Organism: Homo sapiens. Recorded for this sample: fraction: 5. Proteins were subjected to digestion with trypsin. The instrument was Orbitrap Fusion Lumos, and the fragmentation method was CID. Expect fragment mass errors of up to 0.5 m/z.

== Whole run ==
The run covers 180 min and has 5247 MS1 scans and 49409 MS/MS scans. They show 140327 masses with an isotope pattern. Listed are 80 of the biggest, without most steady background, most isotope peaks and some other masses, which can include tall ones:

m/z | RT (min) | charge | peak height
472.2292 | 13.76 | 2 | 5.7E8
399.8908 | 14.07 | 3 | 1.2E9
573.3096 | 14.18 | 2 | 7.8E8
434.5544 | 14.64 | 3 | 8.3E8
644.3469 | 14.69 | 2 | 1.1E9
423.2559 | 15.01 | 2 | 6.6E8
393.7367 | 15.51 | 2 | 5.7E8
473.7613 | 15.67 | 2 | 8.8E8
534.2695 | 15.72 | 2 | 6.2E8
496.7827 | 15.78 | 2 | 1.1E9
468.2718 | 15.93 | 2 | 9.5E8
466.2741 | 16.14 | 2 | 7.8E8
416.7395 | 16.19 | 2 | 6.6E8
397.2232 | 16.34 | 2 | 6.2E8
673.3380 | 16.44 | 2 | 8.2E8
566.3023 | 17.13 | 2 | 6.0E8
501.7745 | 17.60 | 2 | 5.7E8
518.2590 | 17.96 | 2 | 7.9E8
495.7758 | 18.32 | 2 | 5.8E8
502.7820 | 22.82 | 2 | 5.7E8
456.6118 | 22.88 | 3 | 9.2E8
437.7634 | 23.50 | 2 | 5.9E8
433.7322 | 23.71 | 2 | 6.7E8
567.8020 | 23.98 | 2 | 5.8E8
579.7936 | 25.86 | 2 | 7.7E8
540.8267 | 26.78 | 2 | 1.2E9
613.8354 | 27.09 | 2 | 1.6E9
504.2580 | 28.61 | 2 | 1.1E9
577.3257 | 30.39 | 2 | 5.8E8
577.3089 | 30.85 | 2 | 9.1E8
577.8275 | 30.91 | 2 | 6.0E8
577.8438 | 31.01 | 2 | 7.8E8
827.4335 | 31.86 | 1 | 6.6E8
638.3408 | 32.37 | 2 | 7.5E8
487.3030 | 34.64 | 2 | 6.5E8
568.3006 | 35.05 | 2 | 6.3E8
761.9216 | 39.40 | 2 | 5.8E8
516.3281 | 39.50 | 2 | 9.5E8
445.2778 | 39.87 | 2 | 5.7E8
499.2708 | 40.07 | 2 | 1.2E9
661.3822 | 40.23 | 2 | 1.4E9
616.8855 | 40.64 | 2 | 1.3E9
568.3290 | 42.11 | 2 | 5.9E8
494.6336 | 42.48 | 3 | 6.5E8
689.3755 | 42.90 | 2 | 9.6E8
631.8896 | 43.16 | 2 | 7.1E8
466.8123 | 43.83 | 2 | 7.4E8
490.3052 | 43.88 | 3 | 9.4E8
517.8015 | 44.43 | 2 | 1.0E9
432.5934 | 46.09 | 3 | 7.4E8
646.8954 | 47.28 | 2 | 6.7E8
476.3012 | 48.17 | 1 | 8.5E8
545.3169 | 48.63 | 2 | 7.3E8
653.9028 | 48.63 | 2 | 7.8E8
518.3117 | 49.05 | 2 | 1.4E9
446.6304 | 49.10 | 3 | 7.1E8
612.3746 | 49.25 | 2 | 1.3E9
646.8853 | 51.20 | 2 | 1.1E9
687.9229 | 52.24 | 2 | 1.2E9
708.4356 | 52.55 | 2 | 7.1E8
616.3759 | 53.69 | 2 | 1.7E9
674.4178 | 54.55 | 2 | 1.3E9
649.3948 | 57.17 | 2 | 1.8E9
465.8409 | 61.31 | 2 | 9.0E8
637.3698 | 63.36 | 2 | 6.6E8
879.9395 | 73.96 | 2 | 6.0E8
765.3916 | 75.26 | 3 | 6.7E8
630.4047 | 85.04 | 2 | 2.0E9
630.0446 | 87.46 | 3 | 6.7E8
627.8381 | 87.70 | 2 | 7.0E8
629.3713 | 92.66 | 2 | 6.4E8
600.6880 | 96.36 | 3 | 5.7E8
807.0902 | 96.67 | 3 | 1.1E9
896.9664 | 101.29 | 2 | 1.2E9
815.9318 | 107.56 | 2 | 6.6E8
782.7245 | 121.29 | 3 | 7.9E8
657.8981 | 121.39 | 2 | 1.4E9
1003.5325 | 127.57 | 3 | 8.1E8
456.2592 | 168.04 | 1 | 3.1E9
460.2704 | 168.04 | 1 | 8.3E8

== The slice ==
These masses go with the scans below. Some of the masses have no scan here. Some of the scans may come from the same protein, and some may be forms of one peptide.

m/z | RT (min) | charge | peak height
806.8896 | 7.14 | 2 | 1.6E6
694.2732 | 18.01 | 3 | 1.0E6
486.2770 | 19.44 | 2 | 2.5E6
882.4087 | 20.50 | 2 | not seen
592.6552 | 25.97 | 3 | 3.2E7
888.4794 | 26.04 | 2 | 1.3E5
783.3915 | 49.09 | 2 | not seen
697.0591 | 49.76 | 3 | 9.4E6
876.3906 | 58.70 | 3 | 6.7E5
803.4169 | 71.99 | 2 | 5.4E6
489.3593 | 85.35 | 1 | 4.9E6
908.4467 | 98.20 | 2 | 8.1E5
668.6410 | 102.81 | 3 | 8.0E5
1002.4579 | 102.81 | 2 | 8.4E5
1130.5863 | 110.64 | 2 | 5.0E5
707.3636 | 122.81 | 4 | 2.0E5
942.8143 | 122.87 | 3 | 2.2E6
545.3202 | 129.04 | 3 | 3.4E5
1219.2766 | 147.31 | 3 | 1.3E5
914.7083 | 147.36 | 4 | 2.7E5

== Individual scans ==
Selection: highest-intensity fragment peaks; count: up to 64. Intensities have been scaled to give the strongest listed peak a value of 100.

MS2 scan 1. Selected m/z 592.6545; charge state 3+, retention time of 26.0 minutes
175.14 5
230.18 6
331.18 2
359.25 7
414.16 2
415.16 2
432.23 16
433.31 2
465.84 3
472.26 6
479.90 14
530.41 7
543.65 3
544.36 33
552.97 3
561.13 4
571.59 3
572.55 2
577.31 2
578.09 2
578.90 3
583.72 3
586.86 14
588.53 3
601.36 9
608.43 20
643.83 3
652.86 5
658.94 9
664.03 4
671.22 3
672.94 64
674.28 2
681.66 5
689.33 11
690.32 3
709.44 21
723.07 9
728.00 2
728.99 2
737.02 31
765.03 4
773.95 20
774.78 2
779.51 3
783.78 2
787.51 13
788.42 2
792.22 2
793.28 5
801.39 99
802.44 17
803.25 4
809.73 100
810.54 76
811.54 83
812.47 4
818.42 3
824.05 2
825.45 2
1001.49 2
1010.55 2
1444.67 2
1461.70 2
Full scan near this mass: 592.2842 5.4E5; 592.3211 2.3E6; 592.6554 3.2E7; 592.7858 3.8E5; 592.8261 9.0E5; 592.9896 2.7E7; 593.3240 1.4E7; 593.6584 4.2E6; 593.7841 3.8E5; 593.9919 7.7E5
Peak identities: 175.14 y1+; 432.23 y3+; 561.13 y4+; 689.33 y5+; 818.42 y6+; 588.53 y7++; 652.86 y8++; 709.44 y9++; 359.25 b1+; 472.26 b2+; 601.36 b3+; 479.90 b4++; 544.36 b5++; 608.43 b6++; 672.94 b7++; 737.02 b8++; 801.39 b9++; 414.16 y3-H2O+; 643.83 y8-H2O++; 664.03 b7-H2O++; 728.00 b8-H2O++; 586.86 parent-H2O+++; 433.31 y3+ isotope; 690.32 y5+ isotope
Ranked matches: {"(+229.16)-ELEK(+229.16)EQEQER": "99%"}
Protein: Protein PRRC2C (PRRC2C, Q9Y520)

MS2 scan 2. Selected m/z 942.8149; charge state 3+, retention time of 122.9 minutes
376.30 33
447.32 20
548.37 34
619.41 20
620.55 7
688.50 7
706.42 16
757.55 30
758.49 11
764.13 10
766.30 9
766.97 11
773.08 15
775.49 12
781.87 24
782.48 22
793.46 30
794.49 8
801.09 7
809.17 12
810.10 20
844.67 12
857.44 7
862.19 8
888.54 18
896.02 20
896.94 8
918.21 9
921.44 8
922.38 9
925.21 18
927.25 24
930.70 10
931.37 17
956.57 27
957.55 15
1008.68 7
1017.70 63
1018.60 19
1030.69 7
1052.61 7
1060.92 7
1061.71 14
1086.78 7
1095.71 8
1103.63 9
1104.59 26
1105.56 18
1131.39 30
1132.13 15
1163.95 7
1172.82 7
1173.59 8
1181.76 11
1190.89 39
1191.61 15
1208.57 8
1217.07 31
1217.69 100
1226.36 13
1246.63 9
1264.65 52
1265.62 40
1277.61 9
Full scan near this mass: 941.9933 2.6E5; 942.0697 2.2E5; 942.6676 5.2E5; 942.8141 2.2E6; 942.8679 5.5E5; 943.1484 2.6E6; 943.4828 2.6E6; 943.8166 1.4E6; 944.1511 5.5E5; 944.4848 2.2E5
Peak identities: 376.30 y1+; 447.32 y2+; 548.37 y3+; 619.41 y4+; 706.42 y5+; 793.46 y6+; 956.57 y7+; 1103.63 y8+; 1277.61 y10+; 781.87 y13++; 757.55 b5+; 888.54 b6+; 1104.59 b8+; 1264.65 b9+; 1017.70 b16++; 1060.92 b17++; 1190.89 b20++; 1226.36 b21++; 688.50 y5-H2O+; 1173.59 y9-NH3+; 773.08 y13-H2O++; 1246.63 b9-H2O+; 810.10 b13-H2O++; 1008.68 b16-H2O++; 1095.71 b18-H2O++; 1181.76 b20-H2O++; 1217.07 b21-H2O++; 775.49 b12++ or y6-H2O+; 620.55 y4+ isotope; 758.49 b5+ isotope; 794.49 y6+ isotope; 957.55 y7+ isotope; 1105.56 b8+ isotope; 1265.62 b9+ isotope
Ranked matches: {"(+229.16)-IISTIMESC(+57.02)PSTSSFYSSATAK(+229.16)": "99%"}
Protein: E3 ubiquitin-protein ligase HUWE1 (HUWE1, Q7Z6Z7)

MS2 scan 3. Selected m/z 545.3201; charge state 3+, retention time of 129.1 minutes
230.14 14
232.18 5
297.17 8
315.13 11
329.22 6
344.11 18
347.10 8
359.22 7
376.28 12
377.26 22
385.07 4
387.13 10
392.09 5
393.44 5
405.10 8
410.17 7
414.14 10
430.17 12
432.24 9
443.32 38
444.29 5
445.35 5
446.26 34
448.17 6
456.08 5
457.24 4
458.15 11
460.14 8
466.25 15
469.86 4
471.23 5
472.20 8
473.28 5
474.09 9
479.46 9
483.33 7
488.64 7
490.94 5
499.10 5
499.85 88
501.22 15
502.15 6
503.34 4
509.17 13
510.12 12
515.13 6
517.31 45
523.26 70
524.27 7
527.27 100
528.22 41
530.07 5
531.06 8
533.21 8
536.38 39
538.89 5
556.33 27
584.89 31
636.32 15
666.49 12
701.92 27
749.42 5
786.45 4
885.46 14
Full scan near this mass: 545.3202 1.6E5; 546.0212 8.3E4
Peak identities: 232.18 y2+; 466.25 y4+; 523.26 y5+; 636.32 y6+; 749.42 y7+; 329.22 b1+; 786.45 b5+; 885.46 b6+; 443.32 b6++; 499.85 b7++; 556.33 b8++; 584.89 b9++; 666.49 b10++; 701.92 b11++; 448.17 y4-H2O+; 527.27 b3-H2O+; 517.31 a3+; 524.27 y5+ isotope; 528.22 b3-H2O+ isotope
Ranked matches: {"(+229.16)-VSELQVLLGYAGR": "99%"}
Protein: E3 SUMO-protein ligase PIAS1 (PIAS1, O75925)

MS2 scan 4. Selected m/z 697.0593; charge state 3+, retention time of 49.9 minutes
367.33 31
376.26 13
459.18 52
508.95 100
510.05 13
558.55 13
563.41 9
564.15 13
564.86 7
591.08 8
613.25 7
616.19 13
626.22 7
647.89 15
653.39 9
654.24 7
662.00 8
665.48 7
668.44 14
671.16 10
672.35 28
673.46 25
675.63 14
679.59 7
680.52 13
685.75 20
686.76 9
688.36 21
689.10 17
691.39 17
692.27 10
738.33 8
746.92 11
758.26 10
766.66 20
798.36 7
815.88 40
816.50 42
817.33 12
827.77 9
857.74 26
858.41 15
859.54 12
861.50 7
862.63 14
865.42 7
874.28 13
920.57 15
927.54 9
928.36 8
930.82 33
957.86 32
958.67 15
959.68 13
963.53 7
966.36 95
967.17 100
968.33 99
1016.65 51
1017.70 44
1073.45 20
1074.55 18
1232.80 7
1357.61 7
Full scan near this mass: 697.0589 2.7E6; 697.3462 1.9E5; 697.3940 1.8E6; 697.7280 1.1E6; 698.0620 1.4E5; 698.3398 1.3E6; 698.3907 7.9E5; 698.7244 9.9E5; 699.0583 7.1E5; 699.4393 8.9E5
Peak identities: 376.26 y1+; 367.33 y2++; 862.63 y3+; 1016.65 y5+; 508.95 y5++; 766.66 y9++; 815.88 y10++; 459.18 b2+; 672.35 b4+; 858.41 b5+; 1073.45 b7+; 857.74 b11++; 691.39 parent-H2O+++
Ranked matches: {"(+229.16)-NDVNWSQPGEK(+229.16)K(+229.16)": "99%"}
Protein: Phosphatidylinositol-binding clathrin assembly protein (PICALM, Q13492)

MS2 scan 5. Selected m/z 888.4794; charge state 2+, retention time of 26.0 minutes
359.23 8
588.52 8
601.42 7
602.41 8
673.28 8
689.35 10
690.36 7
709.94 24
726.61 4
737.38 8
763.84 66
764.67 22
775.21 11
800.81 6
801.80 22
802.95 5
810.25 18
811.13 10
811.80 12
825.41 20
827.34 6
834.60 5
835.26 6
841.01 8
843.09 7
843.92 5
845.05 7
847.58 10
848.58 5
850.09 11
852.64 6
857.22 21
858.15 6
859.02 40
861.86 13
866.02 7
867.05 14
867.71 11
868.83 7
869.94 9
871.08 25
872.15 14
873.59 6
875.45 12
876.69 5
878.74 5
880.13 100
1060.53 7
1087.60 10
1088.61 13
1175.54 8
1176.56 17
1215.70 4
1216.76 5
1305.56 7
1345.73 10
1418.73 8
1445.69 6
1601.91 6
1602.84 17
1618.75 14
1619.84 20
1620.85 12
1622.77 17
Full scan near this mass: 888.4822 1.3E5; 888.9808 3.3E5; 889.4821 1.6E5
Same neutral mass as scan 1, at another charge and at about the same time. Shared peaks include scan 1's b1+, b3+, y5+ and y7++.
Peak identities: 689.35 y5+; 1175.54 y7+; 588.52 y7++; 359.23 b1+; 601.42 b3+; 1087.60 b5+; 1215.70 b6+; 1601.91 b9+
Ranked matches: {"(+229.16)-ELEK(+229.16)EQEQER": "98%"}
Protein: Protein PRRC2C (PRRC2C, Q9Y520)

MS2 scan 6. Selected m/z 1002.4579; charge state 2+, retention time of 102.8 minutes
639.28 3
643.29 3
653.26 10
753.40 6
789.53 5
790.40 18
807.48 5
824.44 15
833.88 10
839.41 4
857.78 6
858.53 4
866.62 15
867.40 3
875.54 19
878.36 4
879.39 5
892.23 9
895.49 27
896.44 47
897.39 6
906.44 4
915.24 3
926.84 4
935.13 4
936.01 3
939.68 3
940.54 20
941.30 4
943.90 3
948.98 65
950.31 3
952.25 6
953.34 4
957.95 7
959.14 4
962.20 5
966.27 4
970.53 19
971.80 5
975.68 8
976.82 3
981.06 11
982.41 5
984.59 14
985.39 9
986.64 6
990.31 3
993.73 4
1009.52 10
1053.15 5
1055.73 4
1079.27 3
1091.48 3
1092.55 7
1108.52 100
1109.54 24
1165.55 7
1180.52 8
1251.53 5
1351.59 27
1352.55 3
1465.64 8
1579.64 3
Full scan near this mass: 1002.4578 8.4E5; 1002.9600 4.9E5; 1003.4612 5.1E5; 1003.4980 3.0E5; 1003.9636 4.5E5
Peak identities: 653.26 y6+; 839.41 y7+; 896.44 y8+; 1109.54 y10+; 1180.52 y11+; 1251.53 y12+; 639.28 b3+; 753.40 b4+; 824.44 b5+; 895.49 b6+; 1009.52 b7+; 1108.52 b8+; 1165.55 b9+; 1351.59 b10+; 1465.64 b11+; 1579.64 b12+; 879.39 y8-NH3+; 1092.55 y10-NH3+; 807.48 b5-NH3+; 897.39 y8+ isotope; 1352.55 b10+ isotope
Ranked matches: {"(+229.16)-YDMNAANVGWNNSTFA": "99%"}
Protein: Macrophage migration inhibitory factor (MIF, P14174)

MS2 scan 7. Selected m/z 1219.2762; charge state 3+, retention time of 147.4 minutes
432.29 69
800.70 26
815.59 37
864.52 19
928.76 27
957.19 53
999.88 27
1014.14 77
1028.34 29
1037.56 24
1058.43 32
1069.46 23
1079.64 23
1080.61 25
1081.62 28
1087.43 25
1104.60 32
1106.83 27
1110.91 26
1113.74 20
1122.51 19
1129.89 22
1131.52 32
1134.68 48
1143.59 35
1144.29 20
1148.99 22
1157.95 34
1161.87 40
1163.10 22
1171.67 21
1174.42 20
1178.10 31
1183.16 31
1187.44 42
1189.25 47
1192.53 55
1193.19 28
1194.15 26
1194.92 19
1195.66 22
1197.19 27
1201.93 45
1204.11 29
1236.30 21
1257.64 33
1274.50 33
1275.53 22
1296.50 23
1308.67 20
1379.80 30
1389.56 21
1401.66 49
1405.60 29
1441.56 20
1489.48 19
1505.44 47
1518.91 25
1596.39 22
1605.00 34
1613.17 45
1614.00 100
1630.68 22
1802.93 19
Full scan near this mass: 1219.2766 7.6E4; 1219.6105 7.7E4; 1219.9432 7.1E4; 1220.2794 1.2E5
Peak identities: 1143.59 y9+; 1274.50 y10+; 1389.56 y11+; 1630.68 y13+; 1308.67 y22++; 1613.17 y26++; 432.29 b2+; 864.52 b12++; 957.19 b14++; 1257.64 b19++; 1069.46 y8-NH3+; 1441.56 b23-H2O++; 1275.53 y10+ isotope
Ranked matches: {"(+229.16)-SDPK(+229.16)PGVMTQEVGQLLQDMGDDVYQQYR": "90%"}
Protein: E3 ubiquitin-protein ligase HUWE1 (HUWE1, Q7Z6Z7)

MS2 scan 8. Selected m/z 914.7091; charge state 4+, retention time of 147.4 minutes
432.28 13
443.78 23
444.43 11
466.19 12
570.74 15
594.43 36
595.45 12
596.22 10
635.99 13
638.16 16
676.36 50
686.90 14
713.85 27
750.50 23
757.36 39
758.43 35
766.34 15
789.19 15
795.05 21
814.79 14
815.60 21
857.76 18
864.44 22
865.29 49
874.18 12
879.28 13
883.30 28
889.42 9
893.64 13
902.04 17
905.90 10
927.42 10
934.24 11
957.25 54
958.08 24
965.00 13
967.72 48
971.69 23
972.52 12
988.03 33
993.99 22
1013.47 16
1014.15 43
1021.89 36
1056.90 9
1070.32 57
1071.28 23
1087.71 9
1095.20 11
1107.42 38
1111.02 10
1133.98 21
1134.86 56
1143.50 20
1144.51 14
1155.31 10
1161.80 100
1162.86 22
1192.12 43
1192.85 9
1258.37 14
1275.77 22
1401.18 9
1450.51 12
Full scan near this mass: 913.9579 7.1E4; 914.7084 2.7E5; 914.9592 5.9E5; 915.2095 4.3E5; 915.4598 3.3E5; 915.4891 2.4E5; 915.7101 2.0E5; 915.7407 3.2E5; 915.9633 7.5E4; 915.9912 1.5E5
Peak identities: 466.19 y3+; 594.43 y4+; 757.36 y5+; 971.69 y7+; 638.16 y10++; 965.00 y16++; 432.28 b2+; 443.78 b4++; 570.74 b7++; 635.99 b8++; 957.25 b14++; 1070.32 b16++; 1192.12 b18++; 1401.18 b22++; 1450.51 b23++; 1143.50 y9+ or y19++; 595.45 y4+ isotope; 972.52 y7+ isotope
Ranked matches: {"(+229.16)-SDPK(+229.16)PGVMTQEVGQLLQDMGDDVYQQYR": "99%"}
Protein: E3 ubiquitin-protein ligase HUWE1 (HUWE1, Q7Z6Z7)

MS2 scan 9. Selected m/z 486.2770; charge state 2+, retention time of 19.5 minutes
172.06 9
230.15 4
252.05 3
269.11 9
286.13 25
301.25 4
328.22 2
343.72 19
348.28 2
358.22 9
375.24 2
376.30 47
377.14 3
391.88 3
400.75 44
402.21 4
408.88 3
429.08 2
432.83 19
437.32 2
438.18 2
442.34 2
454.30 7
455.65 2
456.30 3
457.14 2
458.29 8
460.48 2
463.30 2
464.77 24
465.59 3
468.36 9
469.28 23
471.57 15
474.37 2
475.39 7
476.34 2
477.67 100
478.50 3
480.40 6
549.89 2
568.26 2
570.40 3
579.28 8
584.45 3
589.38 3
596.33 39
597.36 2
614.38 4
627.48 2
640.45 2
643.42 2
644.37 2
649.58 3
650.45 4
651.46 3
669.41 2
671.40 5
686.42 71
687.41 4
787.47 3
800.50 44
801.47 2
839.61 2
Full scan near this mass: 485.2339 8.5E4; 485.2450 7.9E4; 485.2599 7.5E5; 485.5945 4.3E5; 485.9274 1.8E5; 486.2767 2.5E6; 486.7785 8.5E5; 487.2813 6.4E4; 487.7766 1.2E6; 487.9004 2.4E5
Peak identities: no ion series assigned
Ranked matches: no confident match

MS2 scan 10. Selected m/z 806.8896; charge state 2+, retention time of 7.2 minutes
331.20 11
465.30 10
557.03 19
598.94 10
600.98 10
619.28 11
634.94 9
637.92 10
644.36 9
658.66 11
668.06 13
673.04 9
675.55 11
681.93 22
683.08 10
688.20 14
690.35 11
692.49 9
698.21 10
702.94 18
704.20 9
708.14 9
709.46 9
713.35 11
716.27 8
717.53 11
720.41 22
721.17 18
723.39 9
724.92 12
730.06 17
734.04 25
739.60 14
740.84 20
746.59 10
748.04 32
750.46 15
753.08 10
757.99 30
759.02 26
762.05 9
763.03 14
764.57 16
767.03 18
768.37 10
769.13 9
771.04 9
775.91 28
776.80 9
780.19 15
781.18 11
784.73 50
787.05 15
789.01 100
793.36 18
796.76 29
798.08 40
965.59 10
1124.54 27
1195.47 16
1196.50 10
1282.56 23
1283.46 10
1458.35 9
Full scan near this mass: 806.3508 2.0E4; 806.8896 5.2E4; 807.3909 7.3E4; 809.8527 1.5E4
Peak identities: 1124.54 y12+; 1195.47 y13+; 1282.56 y14+; 331.20 b1+; 720.41 b6+; 965.59 b9+; 692.49 a6+; 798.08 parent-H2O++; 1196.50 y13+ isotope; 1283.46 y14+ isotope
Ranked matches: {"(+229.16)-TSAGSSSGTNSSGQR": "90%"}
Protein: AF4/FMR2 family member 4 (AFF4, Q9UHB7)

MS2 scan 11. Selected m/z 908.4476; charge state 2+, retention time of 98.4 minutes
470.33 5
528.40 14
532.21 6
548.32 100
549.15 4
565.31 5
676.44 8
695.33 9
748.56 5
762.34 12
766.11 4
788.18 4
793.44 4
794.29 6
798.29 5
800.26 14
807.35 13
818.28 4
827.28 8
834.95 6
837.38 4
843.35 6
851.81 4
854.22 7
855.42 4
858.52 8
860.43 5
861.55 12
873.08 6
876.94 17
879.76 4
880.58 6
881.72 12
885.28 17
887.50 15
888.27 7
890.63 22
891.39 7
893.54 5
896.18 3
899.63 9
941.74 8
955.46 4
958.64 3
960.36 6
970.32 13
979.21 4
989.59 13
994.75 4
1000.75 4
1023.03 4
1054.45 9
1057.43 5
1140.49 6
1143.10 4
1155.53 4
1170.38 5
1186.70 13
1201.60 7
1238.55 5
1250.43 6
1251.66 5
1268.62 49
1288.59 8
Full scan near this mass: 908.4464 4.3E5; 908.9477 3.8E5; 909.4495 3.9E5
Peak identities: 548.32 y4+; 676.44 y5+; 827.28 y6+; 955.46 y7+; 1054.45 y8+; 1201.60 y9+; 1288.59 y10+; 528.40 b3+; 762.34 b5+; 861.55 b6+; 989.59 b7+; 1140.49 b8+; 1268.62 b9+; 899.63 parent-H2O++; 549.15 y4+ isotope
Ranked matches: {"(+229.16)-GLQSFVQC(+47.98)QPFER": "90%"}
Protein: E3 ubiquitin-protein ligase HUWE1 (HUWE1, Q7Z6Z7)

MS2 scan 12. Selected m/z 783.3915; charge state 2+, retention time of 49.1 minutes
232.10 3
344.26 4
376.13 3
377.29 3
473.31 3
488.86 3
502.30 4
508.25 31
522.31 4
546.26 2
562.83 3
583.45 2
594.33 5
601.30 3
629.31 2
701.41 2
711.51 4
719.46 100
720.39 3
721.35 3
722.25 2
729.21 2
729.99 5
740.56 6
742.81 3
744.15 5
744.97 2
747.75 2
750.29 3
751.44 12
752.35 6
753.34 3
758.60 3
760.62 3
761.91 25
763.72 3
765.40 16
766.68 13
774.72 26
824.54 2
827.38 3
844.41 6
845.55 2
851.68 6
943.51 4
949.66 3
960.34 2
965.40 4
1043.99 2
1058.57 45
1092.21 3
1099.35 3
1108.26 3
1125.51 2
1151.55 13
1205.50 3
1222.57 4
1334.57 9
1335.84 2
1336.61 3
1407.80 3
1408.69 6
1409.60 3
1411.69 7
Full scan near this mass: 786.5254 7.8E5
Peak identities: 232.10 y2+; 508.25 y4+; 965.40 y8+; 1151.55 y10+; 1222.57 y11+; 344.26 b1+; 502.30 b3+; 601.30 b4+; 844.41 b6+; 943.51 b7+; 1058.57 b8+; 1334.57 b10+; 583.45 b4-H2O+; 827.38 b6-NH3+; 774.72 parent-H2O++; 845.55 b6+ isotope
Ranked matches: {"(+229.16)-NASVNEVDFEGR": "99%"}
Protein: Receptor-interacting serine/threonine-protein kinase 4 (RIPK4, P57078)

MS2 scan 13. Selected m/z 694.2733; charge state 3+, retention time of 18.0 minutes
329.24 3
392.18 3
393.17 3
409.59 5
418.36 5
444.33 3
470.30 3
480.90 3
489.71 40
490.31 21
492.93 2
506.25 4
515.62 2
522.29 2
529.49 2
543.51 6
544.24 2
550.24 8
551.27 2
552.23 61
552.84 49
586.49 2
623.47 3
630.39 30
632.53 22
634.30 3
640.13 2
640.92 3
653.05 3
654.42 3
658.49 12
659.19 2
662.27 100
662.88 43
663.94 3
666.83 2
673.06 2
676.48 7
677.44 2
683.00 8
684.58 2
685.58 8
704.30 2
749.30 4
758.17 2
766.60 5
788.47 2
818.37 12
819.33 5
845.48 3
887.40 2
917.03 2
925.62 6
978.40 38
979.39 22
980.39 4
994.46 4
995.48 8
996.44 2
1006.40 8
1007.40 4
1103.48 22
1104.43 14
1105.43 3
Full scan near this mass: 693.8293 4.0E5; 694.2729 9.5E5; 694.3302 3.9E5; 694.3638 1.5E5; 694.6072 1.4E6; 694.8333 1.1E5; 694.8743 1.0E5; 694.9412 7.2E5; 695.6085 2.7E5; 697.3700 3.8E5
Peak identities: 392.18 y3+; 506.25 y4+; 634.30 y5+; 749.30 y6+; 1006.40 y8+; 1103.48 y9+; 552.23 y9++; 632.53 y10++; 550.24 b2+; 704.30 b4+; 818.37 b5+; 978.40 b6+; 489.71 b6++; 788.47 b11++; 845.48 b12++; 522.29 a2+; 551.27 b2+ isotope; 819.33 b5+ isotope; 979.39 b6+ isotope; 1007.40 y8+ isotope; 1104.43 y9+ isotope
Ranked matches: {"(+229.16)-C(+57.02)C(+57.02)PGNC(+57.02)PPC(+57.02)DQNC(+57.02)GR": "99%"}
Protein: NF-X1-type zinc finger protein NFXL1 (NFXL1, Q6ZNB6)

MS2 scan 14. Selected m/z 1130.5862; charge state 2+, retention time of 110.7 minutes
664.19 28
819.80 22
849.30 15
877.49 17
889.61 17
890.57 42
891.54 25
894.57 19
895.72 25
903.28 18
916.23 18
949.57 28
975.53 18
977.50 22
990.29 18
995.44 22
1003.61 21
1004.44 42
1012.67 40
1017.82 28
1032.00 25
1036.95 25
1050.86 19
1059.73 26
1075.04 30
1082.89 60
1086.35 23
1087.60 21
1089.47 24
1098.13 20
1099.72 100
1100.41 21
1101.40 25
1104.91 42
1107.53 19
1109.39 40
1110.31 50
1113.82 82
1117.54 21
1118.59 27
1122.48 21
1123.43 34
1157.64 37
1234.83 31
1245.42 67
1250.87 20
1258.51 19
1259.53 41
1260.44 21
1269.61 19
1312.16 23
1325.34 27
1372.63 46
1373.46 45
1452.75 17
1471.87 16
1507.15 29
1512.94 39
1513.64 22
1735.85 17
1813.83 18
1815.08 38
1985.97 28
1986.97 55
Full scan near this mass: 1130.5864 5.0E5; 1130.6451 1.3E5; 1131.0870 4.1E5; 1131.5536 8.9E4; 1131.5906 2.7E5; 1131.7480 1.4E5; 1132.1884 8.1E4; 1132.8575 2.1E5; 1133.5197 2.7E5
Peak identities: 664.19 y6+; 1157.64 y10+; 1258.51 y11+; 889.61 b6+; 977.50 y9-NH3+
Ranked matches: {"(+229.16)-ILANTFITYTTQTDGDTR": "75%"}
Protein: NF-X1-type zinc finger protein NFXL1 (NFXL1, Q6ZNB6), if the peptide is right

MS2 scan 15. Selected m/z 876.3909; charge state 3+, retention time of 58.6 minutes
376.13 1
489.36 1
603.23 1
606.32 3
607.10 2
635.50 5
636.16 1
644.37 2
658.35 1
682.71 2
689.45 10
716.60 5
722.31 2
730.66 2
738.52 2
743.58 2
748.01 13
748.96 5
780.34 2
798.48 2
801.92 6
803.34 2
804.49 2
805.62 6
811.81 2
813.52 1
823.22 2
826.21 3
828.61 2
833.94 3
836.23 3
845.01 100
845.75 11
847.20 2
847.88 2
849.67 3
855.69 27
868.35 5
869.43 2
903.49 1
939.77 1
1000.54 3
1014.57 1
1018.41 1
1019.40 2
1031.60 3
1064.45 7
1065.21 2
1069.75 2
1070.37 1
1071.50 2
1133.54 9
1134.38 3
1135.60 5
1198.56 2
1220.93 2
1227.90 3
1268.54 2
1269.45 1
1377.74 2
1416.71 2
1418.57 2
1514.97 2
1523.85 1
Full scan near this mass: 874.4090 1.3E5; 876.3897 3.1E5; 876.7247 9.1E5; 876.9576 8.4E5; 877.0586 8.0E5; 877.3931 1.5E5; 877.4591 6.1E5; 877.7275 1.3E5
Peak identities: 868.35 y8+; 606.32 y11++; 748.01 y14++; 805.62 y15++; 1133.54 b7+; 869.43 y8+ isotope; 1134.38 b7+ isotope
Ranked matches: {"(+229.16)-M(+15.99)FDYTDDPEGPVM(+15.99)PGSHSVER": "80%"}
Protein: Nuclear cap-binding protein subunit 1 (NCBP1, Q09161), if the peptide is right

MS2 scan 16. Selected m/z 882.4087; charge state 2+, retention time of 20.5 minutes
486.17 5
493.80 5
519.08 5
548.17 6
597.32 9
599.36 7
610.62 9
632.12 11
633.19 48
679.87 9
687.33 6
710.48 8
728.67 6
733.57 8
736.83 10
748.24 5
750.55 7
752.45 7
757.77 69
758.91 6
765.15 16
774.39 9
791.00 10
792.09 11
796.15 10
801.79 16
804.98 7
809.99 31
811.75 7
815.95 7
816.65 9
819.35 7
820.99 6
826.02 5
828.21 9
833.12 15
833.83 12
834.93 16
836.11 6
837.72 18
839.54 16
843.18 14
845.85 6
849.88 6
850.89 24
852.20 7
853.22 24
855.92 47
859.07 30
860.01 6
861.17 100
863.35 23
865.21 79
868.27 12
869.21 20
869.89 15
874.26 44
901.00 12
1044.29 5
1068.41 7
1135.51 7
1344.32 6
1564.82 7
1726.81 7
Peak identities: no ion series assigned
Ranked matches: none found

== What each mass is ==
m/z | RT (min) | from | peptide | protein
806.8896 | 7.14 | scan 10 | (+229.16)-TSAGSSSGTNSSGQR | AFF4
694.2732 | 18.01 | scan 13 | (+229.16)-C(+57.02)C(+57.02)PGNC(+57.02)PPC(+57.02)DQNC(+57.02)GR | NFXL1
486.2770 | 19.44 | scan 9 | unlabelled | -
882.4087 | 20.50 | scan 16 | unlabelled | -
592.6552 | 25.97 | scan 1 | (+229.16)-ELEK(+229.16)EQEQER | PRRC2C
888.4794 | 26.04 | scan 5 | (+229.16)-ELEK(+229.16)EQEQER | PRRC2C
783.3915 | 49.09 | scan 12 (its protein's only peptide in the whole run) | (+229.16)-NASVNEVDFEGR | RIPK4 (rests on one peptide)
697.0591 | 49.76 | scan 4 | (+229.16)-NDVNWSQPGEK(+229.16)K(+229.16) | PICALM
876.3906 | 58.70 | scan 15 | (+229.16)-M(+15.99)FDYTDDPEGPVM(+15.99)PGSHSVER (uncertain) | NCBP1, if the peptide is right
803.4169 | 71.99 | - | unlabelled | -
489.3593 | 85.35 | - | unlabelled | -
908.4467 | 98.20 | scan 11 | (+229.16)-GLQSFVQC(+47.98)QPFER | HUWE1
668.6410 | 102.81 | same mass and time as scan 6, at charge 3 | (+229.16)-YDMNAANVGWNNSTFA | MIF
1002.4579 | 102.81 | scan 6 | (+229.16)-YDMNAANVGWNNSTFA | MIF
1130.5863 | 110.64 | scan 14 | (+229.16)-ILANTFITYTTQTDGDTR (uncertain) | NFXL1, if the peptide is right
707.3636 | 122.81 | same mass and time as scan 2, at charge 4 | (+229.16)-IISTIMESC(+57.02)PSTSSFYSSATAK(+229.16) | HUWE1
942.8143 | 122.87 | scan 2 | (+229.16)-IISTIMESC(+57.02)PSTSSFYSSATAK(+229.16) | HUWE1
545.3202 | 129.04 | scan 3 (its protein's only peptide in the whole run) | (+229.16)-VSELQVLLGYAGR | PIAS1 (rests on one peptide)
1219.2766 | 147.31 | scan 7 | (+229.16)-SDPK(+229.16)PGVMTQEVGQLLQDMGDDVYQQYR | HUWE1
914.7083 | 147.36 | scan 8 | (+229.16)-SDPK(+229.16)PGVMTQEVGQLLQDMGDDVYQQYR | HUWE1

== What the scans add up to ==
- Scans 2, 7, 8 and 11: 3 peptides of E3 ubiquitin-protein ligase HUWE1 (HUWE1, Q7Z6Z7). These scans cover residues 617-629, 1965-1992 and 2182-2203 of its 4374 residues.